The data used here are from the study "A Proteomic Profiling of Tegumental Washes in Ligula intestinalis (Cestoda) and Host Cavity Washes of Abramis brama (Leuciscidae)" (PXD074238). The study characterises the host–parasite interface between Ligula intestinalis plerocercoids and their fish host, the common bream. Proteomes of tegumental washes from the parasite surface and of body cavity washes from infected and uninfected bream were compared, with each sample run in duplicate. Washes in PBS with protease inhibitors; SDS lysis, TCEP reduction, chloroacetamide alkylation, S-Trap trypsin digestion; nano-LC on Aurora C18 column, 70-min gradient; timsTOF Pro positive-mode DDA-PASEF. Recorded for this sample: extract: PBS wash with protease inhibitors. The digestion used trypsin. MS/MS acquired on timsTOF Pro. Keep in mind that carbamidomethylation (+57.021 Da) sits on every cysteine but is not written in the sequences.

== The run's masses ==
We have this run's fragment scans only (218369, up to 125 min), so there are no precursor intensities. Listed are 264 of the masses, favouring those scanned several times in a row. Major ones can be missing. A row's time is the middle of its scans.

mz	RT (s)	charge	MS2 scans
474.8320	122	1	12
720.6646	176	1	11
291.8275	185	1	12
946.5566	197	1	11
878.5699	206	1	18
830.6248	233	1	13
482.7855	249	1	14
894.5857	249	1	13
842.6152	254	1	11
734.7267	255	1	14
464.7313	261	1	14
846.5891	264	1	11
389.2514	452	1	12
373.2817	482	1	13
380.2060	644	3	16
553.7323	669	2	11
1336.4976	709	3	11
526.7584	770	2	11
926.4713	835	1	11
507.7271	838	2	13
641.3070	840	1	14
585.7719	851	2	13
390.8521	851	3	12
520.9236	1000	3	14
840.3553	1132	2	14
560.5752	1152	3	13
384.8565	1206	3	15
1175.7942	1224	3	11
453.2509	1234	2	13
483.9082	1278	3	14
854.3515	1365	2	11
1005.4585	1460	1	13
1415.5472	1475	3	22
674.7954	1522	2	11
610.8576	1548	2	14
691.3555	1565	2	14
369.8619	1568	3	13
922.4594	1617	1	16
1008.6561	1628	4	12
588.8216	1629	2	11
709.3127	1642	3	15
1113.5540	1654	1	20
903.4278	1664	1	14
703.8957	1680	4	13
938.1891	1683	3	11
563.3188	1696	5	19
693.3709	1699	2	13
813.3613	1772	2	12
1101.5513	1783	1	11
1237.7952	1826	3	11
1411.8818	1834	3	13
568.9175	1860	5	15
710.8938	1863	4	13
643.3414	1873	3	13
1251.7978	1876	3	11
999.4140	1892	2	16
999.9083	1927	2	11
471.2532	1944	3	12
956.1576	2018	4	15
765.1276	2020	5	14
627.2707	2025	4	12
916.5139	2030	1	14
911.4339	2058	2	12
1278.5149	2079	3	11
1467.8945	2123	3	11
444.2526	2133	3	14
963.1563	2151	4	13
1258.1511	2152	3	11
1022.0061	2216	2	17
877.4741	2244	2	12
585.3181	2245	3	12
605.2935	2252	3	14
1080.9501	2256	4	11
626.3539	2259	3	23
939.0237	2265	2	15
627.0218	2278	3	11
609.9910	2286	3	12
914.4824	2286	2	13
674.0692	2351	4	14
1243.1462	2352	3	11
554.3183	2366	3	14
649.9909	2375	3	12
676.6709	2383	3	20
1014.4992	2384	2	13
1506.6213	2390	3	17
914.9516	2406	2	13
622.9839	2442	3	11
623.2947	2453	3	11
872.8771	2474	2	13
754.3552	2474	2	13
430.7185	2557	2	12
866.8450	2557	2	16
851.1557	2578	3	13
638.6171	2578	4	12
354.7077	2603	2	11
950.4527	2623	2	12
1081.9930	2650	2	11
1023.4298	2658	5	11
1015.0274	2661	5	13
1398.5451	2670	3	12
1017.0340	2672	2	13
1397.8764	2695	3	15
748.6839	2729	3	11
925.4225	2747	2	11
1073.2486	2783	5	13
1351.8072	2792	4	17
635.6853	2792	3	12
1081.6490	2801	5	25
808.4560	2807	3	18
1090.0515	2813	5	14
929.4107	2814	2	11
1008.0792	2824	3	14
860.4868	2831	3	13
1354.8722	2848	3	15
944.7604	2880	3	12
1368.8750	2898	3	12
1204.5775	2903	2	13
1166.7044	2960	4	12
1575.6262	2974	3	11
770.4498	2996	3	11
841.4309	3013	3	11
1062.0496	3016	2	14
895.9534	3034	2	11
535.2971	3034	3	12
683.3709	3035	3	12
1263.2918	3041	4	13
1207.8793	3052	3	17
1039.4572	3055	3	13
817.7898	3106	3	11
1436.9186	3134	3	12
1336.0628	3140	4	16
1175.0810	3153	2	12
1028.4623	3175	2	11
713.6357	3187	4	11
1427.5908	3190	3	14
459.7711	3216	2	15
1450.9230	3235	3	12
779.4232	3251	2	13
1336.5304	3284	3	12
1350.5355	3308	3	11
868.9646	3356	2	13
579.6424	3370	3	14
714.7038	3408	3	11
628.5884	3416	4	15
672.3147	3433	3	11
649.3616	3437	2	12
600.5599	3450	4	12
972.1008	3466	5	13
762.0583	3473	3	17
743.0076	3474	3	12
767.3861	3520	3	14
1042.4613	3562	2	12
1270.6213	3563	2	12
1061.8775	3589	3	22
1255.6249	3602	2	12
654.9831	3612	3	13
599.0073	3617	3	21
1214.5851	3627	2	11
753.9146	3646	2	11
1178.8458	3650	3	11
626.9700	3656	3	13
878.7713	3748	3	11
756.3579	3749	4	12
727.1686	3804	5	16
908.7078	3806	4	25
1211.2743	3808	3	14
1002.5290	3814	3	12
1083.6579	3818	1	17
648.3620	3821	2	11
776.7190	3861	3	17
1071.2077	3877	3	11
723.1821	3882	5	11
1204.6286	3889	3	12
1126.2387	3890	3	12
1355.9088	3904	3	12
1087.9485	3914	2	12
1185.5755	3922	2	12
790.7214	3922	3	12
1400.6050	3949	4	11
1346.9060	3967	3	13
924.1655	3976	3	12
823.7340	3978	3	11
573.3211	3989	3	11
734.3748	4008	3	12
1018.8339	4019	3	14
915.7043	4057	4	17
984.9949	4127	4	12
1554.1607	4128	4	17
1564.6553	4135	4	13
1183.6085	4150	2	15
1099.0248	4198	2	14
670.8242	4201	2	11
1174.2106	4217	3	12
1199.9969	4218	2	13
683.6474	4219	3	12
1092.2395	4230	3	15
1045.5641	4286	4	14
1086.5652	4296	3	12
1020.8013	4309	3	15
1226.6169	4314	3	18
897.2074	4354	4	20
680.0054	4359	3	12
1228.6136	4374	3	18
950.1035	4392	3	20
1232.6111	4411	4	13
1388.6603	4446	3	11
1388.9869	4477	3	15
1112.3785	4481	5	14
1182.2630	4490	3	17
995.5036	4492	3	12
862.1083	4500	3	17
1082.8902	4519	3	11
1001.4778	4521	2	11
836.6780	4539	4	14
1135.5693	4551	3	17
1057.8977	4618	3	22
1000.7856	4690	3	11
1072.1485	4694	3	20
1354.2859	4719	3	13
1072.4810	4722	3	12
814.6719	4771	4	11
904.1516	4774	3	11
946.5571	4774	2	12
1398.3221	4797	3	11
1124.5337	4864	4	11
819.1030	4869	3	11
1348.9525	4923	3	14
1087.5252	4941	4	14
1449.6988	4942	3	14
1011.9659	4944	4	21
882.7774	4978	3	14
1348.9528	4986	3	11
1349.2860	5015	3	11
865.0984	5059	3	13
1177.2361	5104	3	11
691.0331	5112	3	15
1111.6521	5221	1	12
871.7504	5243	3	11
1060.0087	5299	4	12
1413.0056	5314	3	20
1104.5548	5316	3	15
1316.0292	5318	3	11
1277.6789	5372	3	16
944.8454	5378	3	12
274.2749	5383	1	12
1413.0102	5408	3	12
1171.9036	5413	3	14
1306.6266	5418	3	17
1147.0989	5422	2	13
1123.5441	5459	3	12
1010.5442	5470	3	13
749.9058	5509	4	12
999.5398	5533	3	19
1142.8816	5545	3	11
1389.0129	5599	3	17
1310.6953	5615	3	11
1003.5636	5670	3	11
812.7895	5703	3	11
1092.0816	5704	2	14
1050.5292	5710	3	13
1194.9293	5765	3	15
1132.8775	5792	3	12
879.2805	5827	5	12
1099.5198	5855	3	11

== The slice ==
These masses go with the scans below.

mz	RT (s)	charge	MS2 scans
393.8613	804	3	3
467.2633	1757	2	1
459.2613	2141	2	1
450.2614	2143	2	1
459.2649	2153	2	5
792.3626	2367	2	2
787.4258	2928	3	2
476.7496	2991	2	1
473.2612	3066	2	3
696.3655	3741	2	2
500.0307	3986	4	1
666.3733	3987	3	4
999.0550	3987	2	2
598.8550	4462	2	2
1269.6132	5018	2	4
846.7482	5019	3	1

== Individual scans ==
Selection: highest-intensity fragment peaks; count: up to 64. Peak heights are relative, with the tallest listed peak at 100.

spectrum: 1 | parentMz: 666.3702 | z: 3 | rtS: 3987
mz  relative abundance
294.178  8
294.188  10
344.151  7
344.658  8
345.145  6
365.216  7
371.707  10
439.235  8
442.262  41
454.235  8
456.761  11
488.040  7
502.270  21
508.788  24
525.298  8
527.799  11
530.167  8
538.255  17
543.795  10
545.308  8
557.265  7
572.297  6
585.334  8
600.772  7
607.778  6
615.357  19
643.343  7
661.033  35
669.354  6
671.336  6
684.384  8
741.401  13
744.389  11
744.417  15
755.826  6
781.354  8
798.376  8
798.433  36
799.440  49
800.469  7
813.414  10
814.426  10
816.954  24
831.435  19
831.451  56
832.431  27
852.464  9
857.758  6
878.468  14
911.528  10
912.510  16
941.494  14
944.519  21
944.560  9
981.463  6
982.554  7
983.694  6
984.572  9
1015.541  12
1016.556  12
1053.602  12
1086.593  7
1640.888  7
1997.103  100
Fragment annotation:
mz,ion
294.178,y2 +FK
365.216,y3 +A
502.270,y4 +H
615.357,y5 +L
744.417,y6 +E
831.435,y7 +S
944.519,y8 +L
1015.541,y9 +A
1086.593,y10 +A
543.795,y10++
1640.888,y16
878.468,y17++ +D
585.334,b5
684.384,b6 +V
741.401,b7 +G
798.433,b8 +G
911.528,b9 +L
982.554,b10 +A
1053.602,b11 +A
816.954,b16++
852.464,b17++ +A
813.414,y7-H2O
454.235,b4-H2O
1997.103,p
Likeliest peptide: KIDDLVGGLAALSELHAFK
Conf.: confident, 99%

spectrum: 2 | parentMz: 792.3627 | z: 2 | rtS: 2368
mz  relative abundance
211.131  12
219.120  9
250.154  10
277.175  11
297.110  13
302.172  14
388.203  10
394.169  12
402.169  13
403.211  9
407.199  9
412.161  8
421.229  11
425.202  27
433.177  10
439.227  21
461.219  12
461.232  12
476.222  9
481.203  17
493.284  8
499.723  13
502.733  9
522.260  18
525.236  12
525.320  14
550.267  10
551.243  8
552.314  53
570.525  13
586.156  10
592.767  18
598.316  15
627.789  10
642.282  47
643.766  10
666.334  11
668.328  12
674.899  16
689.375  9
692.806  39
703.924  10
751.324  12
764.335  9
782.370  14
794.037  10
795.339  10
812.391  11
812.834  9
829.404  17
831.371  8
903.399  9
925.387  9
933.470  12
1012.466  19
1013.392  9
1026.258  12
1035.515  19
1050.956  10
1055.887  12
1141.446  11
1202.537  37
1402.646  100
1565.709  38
Fragment annotation:
mz,ion
297.110,y2 +DY
425.202,y3 +K
302.172,b3 +SLT
439.227,b4 +H
552.314,b5 +L
782.370,b7 +DD
1012.466,b9 +TE
1402.646,b12 +FKD
407.199,y3-H2O
481.203,int HLDD
Likeliest peptide: SLTHLDDTEFKDY
Conf.: confident, 99%

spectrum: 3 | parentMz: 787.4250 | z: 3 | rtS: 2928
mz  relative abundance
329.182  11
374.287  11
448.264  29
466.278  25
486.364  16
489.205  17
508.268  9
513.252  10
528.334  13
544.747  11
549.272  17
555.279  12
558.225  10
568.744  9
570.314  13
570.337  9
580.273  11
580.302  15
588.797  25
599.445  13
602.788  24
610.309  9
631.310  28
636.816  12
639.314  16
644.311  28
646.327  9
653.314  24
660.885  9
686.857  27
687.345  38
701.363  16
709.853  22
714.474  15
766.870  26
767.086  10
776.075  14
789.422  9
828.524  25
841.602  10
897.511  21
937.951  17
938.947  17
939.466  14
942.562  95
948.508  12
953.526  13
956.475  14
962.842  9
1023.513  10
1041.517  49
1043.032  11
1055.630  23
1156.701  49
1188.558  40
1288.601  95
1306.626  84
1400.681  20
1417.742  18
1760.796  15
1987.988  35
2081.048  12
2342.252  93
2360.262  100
Fragment annotation: no assignments
Likeliest peptide: none found

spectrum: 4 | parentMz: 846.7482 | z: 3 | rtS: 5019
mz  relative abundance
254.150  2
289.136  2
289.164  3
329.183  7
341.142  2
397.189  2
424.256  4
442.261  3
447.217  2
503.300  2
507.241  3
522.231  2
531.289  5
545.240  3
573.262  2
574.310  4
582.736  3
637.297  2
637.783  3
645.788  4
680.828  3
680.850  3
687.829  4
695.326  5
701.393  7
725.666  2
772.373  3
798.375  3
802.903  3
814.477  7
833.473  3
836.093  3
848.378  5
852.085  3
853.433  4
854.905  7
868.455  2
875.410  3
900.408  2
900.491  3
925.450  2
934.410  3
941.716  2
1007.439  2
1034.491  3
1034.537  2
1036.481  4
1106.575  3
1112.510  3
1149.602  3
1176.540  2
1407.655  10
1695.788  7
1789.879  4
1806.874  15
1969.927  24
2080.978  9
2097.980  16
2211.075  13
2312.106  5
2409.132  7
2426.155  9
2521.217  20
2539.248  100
Fragment annotation:
mz,ion
701.393,y6
814.477,y7 +I
1149.602,y10 +GDY
545.240,b5
772.373,b7 +NL
900.408,b8 +Q
1176.540,b10 +EF
875.410,y15-NH3++
Likeliest peptide: APNDFNLQEFNVGDYIQAVLDR
Conf.: fairly confident, 90%

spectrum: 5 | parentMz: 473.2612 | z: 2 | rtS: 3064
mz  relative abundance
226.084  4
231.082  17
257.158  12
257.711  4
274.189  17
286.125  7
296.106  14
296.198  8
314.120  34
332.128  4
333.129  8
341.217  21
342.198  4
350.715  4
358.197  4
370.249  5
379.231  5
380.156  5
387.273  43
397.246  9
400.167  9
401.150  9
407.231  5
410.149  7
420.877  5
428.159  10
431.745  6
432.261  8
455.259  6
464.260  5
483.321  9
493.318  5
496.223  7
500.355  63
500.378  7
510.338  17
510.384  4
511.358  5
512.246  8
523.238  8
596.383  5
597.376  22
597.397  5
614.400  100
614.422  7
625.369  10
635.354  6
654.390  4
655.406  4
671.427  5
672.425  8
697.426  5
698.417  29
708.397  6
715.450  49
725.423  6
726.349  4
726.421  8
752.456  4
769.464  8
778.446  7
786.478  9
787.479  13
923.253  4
Fragment annotation:
mz,ion
274.189,y2 +VR
387.273,y3 +I
500.355,y4 +L
614.400,y5 +N
715.450,y6 +T
786.478,y7 +A
231.082,b2 +(fo)-MA
332.128,b3 +T
257.158,y2-NH3
370.249,y3-NH3
483.321,y4-NH3
597.376,y5-NH3
697.426,y6-H2O
698.417,y6-NH3
769.464,y7-NH3
314.120,b3-H2O
428.159,b4-H2O
464.260,p-H2O++
341.217,int NLI
Likeliest peptide: (fo)-MATNLIVR
Conf.: fairly confident, 90%

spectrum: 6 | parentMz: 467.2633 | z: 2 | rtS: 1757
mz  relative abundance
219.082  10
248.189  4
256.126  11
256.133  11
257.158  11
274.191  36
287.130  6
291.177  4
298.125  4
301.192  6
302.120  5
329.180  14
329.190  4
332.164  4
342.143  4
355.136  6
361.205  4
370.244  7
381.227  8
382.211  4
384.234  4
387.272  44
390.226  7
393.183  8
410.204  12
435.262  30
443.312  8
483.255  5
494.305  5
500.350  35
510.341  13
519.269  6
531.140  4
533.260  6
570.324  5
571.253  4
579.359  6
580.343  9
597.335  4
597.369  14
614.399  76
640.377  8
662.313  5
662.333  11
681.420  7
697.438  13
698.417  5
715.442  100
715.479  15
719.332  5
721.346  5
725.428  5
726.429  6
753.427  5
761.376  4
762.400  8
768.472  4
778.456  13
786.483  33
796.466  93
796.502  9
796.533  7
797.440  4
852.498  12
Relative to scan 5, the neutral mass is about 12.00 Da lighter. Recurring here: that scan's y2, y3, y4, y5, y6 and y7. Moved by the same mass: scan 5's b2 to 219.082.
Fragment annotation:
mz,ion
274.191,y2 +VR
387.272,y3 +I
500.350,y4 +L
614.399,y5 +N
715.442,y6 +T
786.483,y7 +A
219.082,b2 +M(ox)A
257.158,y2-NH3
370.244,y3-NH3
597.369,y5-NH3
697.438,y6-H2O
698.417,y6-NH3
768.472,y7-H2O
302.120,b3-H2O
483.255,b5-CH4SO
435.262,p-CH4SO++
329.180,int TNL
Likeliest peptide: M(ox)ATNLIVR
Conf.: confident, 99%

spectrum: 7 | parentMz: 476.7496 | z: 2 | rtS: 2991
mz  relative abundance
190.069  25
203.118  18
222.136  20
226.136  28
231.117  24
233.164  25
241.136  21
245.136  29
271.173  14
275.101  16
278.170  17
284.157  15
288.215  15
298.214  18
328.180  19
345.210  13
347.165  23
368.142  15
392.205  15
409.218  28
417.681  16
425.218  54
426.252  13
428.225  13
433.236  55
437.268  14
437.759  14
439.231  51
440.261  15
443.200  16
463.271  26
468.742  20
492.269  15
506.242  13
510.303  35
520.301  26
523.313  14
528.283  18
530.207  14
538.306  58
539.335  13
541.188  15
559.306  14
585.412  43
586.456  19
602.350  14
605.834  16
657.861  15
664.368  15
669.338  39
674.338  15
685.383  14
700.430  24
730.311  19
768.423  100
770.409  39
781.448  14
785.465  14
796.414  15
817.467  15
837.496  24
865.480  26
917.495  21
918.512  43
Fragment annotation:
mz,ion
425.218,y3 +FMK
538.306,y4 +L
669.338,y5 +M
768.423,y6 +V
865.480,y7 +P
433.236,y7++
284.157,b3 +SPV
528.283,b5 +ML
Likeliest peptide: SPVMLFMK
Conf.: confident, 98%

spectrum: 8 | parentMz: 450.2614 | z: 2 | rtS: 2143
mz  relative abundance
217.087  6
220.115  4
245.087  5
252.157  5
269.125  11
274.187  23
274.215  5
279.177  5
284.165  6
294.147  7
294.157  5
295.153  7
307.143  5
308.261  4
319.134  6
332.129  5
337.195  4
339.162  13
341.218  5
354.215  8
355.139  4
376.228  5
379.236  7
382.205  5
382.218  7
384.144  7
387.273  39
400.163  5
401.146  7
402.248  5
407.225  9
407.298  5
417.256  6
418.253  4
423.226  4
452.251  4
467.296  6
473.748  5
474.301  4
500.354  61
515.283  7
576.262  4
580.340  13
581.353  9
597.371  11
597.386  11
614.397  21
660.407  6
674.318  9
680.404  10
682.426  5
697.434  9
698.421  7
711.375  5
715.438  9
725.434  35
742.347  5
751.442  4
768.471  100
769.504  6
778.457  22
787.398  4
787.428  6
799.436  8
Relative to scan 6, this peptide measures about 34.00 Da lighter. Shared peaks include that scan's y2, y3, y4 and y5.
Fragment annotation:
mz,ion
274.187,y2 +VR
387.273,y3 +I
500.354,y4 +L
614.397,y5 +N
697.434,y6 +T(-h2o)
768.471,y7 +A
400.163,b4
597.371,y5-NH3
680.404,y6-NH3
751.442,y7-NH3
376.228,y7-NH3++
269.125,int AT(-h2o)N
341.218,int NLI
382.205,int AT(-h2o)NL
Likeliest peptide: MAT(-h2o)NLIVR
Conf.: fairly confident, 85%

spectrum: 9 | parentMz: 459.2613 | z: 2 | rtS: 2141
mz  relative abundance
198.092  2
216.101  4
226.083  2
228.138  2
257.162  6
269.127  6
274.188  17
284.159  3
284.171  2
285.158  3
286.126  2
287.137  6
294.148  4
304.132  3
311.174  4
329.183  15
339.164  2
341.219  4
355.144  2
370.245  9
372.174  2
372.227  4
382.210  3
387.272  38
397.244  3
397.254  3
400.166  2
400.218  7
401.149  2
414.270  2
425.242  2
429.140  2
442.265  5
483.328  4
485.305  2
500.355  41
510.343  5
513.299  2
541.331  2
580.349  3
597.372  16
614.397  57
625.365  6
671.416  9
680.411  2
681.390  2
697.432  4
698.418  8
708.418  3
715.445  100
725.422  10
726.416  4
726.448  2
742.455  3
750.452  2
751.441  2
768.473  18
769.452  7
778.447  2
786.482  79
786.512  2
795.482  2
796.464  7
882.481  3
Against scan 6, this peptide measures about 16.00 Da lighter. Recurring here: scan 6's y2, y3, y4, y5, y6 and y7.
Fragment annotation:
mz,ion
274.188,y2 +VR
387.272,y3 +I
500.355,y4 +L
614.397,y5 +N
715.445,y6 +T
786.482,y7 +A
304.132,b3 +MAT
257.162,y2-NH3
370.245,y3-NH3
483.328,y4-NH3
597.372,y5-NH3
697.432,y6-H2O
698.418,y6-NH3
768.473,y7-H2O
769.452,y7-NH3
400.166,b4-H2O
401.149,b4-NH3
287.137,int ATN
329.183,int TNL
341.219,int NLI
400.218,int ATNL
442.265,int TNLI
Likeliest peptide: MATNLIVR
Conf.: confident, 99%

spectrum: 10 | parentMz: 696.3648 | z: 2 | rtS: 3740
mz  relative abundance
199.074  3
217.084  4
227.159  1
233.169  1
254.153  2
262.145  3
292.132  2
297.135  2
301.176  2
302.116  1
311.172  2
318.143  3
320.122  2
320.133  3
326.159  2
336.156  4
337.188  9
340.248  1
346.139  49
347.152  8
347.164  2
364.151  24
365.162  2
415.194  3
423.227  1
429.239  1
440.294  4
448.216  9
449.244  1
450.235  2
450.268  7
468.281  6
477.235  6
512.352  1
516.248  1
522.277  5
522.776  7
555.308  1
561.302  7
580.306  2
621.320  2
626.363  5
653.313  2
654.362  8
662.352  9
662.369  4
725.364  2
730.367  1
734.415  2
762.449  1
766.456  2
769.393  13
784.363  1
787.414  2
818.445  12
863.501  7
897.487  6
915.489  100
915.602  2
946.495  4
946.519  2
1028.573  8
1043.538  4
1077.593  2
Fragment annotation: no assignments
Likeliest peptide: none found

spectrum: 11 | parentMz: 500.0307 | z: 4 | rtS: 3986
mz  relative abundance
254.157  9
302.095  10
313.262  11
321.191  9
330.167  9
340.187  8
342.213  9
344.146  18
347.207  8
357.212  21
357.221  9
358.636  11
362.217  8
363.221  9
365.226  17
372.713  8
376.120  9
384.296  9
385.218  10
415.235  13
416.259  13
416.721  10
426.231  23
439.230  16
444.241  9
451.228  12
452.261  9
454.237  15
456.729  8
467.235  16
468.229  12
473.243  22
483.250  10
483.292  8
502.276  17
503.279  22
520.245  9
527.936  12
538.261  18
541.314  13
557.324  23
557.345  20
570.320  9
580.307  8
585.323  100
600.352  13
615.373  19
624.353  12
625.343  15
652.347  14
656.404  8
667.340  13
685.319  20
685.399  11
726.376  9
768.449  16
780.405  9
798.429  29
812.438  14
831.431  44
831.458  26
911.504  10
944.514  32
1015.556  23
The same neutral mass as scan 1, in a different charge state and at about the same time. The peaks in common include scan 1's b5, b8, y4, y7, y8 and y9.
Fragment annotation:
mz,ion
502.276,y4
615.373,y5 +L
831.431,y7 +SE
944.514,y8 +L
1015.556,y9 +A
600.352,y11++ +LA
357.212,b3 +KID
585.323,b5 +DL
798.429,b8 +VGG
911.504,b9 +L
347.207,y3-H2O
812.438,y16-NH3++
340.187,b3-NH3
454.237,b4-H2O
557.324,a5
330.167,int LSE
344.146,int IDD
451.228,int ELHA
Likeliest peptide: KIDDLVGGLAALSELHAFK
Conf.: confident, 99%

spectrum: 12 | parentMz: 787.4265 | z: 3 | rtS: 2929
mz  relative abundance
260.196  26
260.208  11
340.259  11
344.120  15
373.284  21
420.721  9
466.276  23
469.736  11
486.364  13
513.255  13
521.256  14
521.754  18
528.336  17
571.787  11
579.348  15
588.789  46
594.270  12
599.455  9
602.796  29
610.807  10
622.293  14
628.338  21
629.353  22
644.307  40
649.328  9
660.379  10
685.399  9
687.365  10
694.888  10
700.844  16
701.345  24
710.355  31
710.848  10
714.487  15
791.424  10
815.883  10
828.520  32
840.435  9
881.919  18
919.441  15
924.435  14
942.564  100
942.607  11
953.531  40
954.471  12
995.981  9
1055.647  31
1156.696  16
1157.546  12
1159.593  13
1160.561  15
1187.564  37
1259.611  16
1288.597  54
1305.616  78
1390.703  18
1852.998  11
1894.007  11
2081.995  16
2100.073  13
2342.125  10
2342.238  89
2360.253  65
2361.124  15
Fragment annotation: no assignments
Likeliest peptide: unidentified

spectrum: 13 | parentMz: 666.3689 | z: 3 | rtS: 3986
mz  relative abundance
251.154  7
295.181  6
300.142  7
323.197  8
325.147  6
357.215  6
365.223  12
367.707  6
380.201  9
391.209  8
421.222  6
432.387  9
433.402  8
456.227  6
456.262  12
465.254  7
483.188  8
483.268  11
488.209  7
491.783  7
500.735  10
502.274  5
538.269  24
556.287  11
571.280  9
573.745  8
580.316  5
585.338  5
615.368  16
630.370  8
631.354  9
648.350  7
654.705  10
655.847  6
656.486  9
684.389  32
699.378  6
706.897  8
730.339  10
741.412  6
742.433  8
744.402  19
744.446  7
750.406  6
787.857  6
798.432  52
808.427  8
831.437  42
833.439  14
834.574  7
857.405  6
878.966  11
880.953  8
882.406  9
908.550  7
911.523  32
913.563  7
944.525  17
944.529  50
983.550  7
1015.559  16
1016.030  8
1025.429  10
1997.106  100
Same precursor as scan 1 and at about the same time. Shared peaks include that scan's b9, y3, y4, y5, y6, y7, y8 and y9.
Fragment annotation:
mz,ion
365.223,y3 +AFK
502.274,y4 +H
615.368,y5 +L
744.402,y6 +E
831.437,y7 +S
944.525,y8 +L
1015.559,y9 +A
706.897,y14++
357.215,b3 +KID
684.389,b6 +DLV
741.412,b7 +G
798.432,b8 +G
911.523,b9 +L
456.262,b9++
491.783,b10++ +A
648.350,y13-H2O++
391.209,b8-NH3++
483.268,b10-NH3++
808.427,b16-NH3++
1997.106,p
Likeliest peptide: KIDDLVGGLAALSELHAFK
Conf.: confident, 99%

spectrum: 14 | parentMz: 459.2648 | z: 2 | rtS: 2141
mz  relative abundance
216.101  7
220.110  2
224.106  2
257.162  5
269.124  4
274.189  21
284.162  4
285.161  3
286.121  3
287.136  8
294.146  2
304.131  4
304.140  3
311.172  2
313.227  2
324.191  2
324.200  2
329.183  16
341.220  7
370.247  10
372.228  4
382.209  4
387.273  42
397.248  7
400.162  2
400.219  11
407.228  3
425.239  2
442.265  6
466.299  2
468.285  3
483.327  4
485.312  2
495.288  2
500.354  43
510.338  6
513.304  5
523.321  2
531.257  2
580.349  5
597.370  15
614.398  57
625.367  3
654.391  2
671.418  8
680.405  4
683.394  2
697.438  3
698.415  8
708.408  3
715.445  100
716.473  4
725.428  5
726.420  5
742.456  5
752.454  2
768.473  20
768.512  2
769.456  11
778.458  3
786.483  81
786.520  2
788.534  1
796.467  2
Same precursor as scan 9 and at about the same time. Shared peaks include scan 9's b3, y2, y3, y4, y5, y6 and y7.
Fragment annotation:
mz,ion
274.189,y2 +VR
387.273,y3 +I
500.354,y4 +L
614.398,y5 +N
715.445,y6 +T
786.483,y7 +A
304.131,b3 +MAT
531.257,b5 +NL
257.162,y2-NH3
370.247,y3-NH3
483.327,y4-NH3
597.370,y5-NH3
697.438,y6-H2O
698.415,y6-NH3
768.473,y7-H2O
769.456,y7-NH3
286.121,b3-H2O
400.162,b4-H2O
269.124,int ATN-H2O
287.136,int ATN
311.172,int TNL-H2O
329.183,int TNL
341.220,int NLI
400.219,int ATNL
442.265,int TNLI
Likeliest peptide: MATNLIVR
Conf.: confident, 99%

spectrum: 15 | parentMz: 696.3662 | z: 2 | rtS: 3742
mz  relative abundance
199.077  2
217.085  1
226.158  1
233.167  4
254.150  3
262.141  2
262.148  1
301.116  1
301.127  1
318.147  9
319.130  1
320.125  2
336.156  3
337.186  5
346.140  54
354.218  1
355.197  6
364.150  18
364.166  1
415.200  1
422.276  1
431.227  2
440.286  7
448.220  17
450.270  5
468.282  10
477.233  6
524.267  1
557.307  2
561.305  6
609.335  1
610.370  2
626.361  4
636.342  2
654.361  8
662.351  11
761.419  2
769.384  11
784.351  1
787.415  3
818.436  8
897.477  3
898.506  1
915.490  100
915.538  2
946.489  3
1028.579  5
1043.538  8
Fragment annotation: no assignments
Likeliest peptide: no peptide assigned

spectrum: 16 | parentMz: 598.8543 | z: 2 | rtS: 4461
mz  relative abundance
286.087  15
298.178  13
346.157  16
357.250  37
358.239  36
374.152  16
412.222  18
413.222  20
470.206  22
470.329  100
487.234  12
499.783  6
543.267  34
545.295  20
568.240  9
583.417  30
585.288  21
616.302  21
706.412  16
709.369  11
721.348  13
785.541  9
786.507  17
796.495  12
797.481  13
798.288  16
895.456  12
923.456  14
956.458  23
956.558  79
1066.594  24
Fragment annotation:
mz,ion
357.250,y3 +PLK
470.329,y4 +L
583.417,y5 +L
956.558,y9
298.178,b3 +(fo)-LVG
412.222,b4 +N
543.267,b5 +M
709.369,b7-H2O
374.152,int GNMA
Likeliest peptide: (fo)-LVGNMALLPLK
Conf.: fairly confident, 90%

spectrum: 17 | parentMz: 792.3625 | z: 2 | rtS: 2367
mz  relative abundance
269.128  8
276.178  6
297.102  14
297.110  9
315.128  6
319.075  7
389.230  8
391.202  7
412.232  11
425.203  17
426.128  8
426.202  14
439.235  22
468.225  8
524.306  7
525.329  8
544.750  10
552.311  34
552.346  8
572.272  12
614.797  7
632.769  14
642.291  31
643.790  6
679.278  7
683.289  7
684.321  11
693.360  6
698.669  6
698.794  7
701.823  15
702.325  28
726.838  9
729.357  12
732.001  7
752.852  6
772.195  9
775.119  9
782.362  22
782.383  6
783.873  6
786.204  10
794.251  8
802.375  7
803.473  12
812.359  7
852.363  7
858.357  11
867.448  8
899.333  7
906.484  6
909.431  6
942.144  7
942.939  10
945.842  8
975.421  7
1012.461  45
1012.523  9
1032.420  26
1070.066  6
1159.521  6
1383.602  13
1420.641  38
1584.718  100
Same precursor as scan 2 and at about the same time. The peaks in common include that scan's b4, b5, b7, b9, y2 and y3.
Fragment annotation:
mz,ion
297.110,y2 +DY
425.203,y3 +K
572.272,y4 +F
802.375,y6 +TE
1032.420,y8 +DD
1383.602,y11 +THL
439.235,b4
552.311,b5 +L
782.362,b7 +DD
1012.461,b9 +TE
1159.521,b10 +F
701.823,b12++ +KD
632.769,y10-H2O++
683.289,y11-H2O++
Likeliest peptide: SLTHLDDTEFKDY
Conf.: confident, 99%

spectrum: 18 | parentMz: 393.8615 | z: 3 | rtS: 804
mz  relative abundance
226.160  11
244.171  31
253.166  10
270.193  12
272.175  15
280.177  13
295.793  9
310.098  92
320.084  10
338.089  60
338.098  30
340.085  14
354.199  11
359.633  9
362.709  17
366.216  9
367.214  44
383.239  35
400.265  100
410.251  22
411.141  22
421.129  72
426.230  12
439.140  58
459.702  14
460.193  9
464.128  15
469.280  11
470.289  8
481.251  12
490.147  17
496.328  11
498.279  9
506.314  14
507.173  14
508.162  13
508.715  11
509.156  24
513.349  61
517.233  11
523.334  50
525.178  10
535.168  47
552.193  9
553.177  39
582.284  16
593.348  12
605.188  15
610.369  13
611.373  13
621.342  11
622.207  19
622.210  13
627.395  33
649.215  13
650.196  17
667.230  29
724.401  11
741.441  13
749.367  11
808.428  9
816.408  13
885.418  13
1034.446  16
Fragment annotation: no assignments
Likeliest peptide: none found

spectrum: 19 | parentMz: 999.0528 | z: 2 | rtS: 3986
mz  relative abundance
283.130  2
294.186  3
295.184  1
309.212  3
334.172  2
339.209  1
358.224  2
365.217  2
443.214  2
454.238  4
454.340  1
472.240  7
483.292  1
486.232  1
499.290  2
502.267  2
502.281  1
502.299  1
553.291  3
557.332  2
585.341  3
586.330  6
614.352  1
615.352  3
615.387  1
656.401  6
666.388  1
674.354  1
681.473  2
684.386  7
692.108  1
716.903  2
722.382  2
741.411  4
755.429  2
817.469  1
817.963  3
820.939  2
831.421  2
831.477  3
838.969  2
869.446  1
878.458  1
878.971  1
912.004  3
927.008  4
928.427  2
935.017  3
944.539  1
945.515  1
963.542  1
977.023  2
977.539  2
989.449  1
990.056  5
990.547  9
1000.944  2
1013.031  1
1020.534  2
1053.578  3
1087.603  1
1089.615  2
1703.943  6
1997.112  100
The same neutral mass as scan 1, in a different charge state and at about the same time. The peaks in common include scan 1's b11, y2, y3, y4, y5, y7, y8 and y17++.
Fragment annotation:
mz,ion
294.186,y2 +FK
365.217,y3 +A
502.281,y4 +H
615.352,y5 +L
831.421,y7 +SE
944.539,y8 +L
820.939,y16++
878.458,y17++ +D
935.017,y18++ +I
472.240,b4
684.386,b6 +LV
741.411,b7 +G
1053.578,b11
1703.943,b17
869.446,y17-H2O++
339.209,b3-H2O
454.238,b4-H2O
666.388,b6-H2O
990.056,p-H2O++
990.547,p-NH3++
443.214,int DDLV
Likeliest peptide: KIDDLVGGLAALSELHAFK
Conf.: confident, 99%

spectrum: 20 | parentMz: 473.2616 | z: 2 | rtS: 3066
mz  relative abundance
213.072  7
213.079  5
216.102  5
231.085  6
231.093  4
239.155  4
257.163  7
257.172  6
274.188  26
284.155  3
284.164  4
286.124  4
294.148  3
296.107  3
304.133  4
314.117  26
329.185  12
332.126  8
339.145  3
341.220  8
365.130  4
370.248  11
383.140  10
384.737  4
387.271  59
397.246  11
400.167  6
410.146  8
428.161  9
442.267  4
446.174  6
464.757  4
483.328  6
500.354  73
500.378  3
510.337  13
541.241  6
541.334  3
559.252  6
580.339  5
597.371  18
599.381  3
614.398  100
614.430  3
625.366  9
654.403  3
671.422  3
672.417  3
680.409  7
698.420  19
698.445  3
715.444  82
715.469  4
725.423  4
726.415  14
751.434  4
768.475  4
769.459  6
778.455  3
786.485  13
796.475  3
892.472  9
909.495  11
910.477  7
The same precursor as scan 5 and at about the same time. Shared peaks include that scan's b3, y2, y3, y4, y5, y6 and y7.
Fragment annotation:
mz,ion
274.188,y2 +VR
387.271,y3 +I
500.354,y4 +L
614.398,y5 +N
715.444,y6 +T
786.485,y7 +A
332.126,b3 +(fo)-MAT
446.174,b4 +N
559.252,b5 +L
257.163,y2-NH3
370.248,y3-NH3
483.328,y4-NH3
597.371,y5-NH3
698.420,y6-NH3
768.475,y7-H2O
769.459,y7-NH3
384.737,y7-H2O++
213.072,b2-H2O
314.117,b3-H2O
428.161,b4-H2O
541.241,b5-H2O
304.133,a3
341.220,int NLI
442.267,int TNLI
Likeliest peptide: (fo)-MATNLIVR
Conf.: fairly confident, 90%

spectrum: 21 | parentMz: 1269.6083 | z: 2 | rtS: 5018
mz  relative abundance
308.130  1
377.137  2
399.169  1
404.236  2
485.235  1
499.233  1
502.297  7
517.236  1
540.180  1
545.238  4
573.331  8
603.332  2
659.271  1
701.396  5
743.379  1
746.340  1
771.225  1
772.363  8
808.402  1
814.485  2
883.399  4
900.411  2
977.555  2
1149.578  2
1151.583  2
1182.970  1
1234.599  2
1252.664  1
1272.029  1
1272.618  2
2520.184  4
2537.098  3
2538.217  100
Same neutral mass as scan 4, at another charge and at about the same time. Recurring here: that scan's b5, b7, b8, y6, y7 and y10.
Fragment annotation:
mz,ion
502.297,y4
573.331,y5 +A
701.396,y6 +Q
814.485,y7 +I
977.555,y8 +Y
1149.578,y10 +GD
545.238,b5
659.271,b6 +N
772.363,b7 +L
900.411,b8 +Q
883.399,b8-NH3
517.236,a5
2538.217,p
485.235,int NLQE
Likeliest peptide: APNDFNLQEFNVGDYIQAVLDR
Conf.: fairly confident, 90%

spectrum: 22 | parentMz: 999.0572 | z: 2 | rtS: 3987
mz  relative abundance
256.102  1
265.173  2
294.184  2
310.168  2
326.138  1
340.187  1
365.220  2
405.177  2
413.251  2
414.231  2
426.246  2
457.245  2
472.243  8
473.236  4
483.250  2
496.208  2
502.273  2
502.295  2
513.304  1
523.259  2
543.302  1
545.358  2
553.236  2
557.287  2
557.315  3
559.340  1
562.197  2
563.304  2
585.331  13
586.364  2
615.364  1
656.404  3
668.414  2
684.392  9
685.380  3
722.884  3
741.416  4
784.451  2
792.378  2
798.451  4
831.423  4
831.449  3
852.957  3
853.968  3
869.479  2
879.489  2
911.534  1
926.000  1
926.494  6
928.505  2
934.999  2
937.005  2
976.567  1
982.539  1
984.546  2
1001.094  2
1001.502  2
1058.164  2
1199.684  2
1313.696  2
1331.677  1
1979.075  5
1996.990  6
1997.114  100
The same neutral mass as scan 11, at another charge and at about the same time. Shared peaks include that scan's b5, y4, y5 and y7.
Fragment annotation:
mz,ion
294.184,y2 +FK
365.220,y3 +A
502.273,y4 +H
615.364,y5 +L
831.423,y7 +SE
1199.684,y11
1313.696,y13 +GG
934.999,y18++
472.243,b4
585.331,b5 +L
684.392,b6 +V
741.416,b7 +G
798.451,b8 +G
911.534,b9 +L
982.539,b10 +A
926.000,b18++
926.494,y8-H2O
869.479,y17-H2O++
340.187,b3-NH3
656.404,a6
1997.114,p
Likeliest peptide: KIDDLVGGLAALSELHAFK
Conf.: confident, 99%

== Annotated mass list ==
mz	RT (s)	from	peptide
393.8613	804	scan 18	unassigned
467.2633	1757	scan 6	M(ox)ATNLIVR
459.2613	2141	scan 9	MATNLIVR
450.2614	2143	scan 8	MAT(-h2o)NLIVR
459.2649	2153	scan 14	MATNLIVR
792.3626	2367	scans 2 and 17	SLTHLDDTEFKDY
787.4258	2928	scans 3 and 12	unassigned
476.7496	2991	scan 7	SPVMLFMK
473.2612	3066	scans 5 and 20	(fo)-MATNLIVR
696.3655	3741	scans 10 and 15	unassigned
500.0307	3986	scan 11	KIDDLVGGLAALSELHAFK
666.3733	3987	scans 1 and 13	KIDDLVGGLAALSELHAFK
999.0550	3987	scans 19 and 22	KIDDLVGGLAALSELHAFK
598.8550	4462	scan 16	(fo)-LVGNMALLPLK
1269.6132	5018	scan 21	APNDFNLQEFNVGDYIQAVLDR
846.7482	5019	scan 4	APNDFNLQEFNVGDYIQAVLDR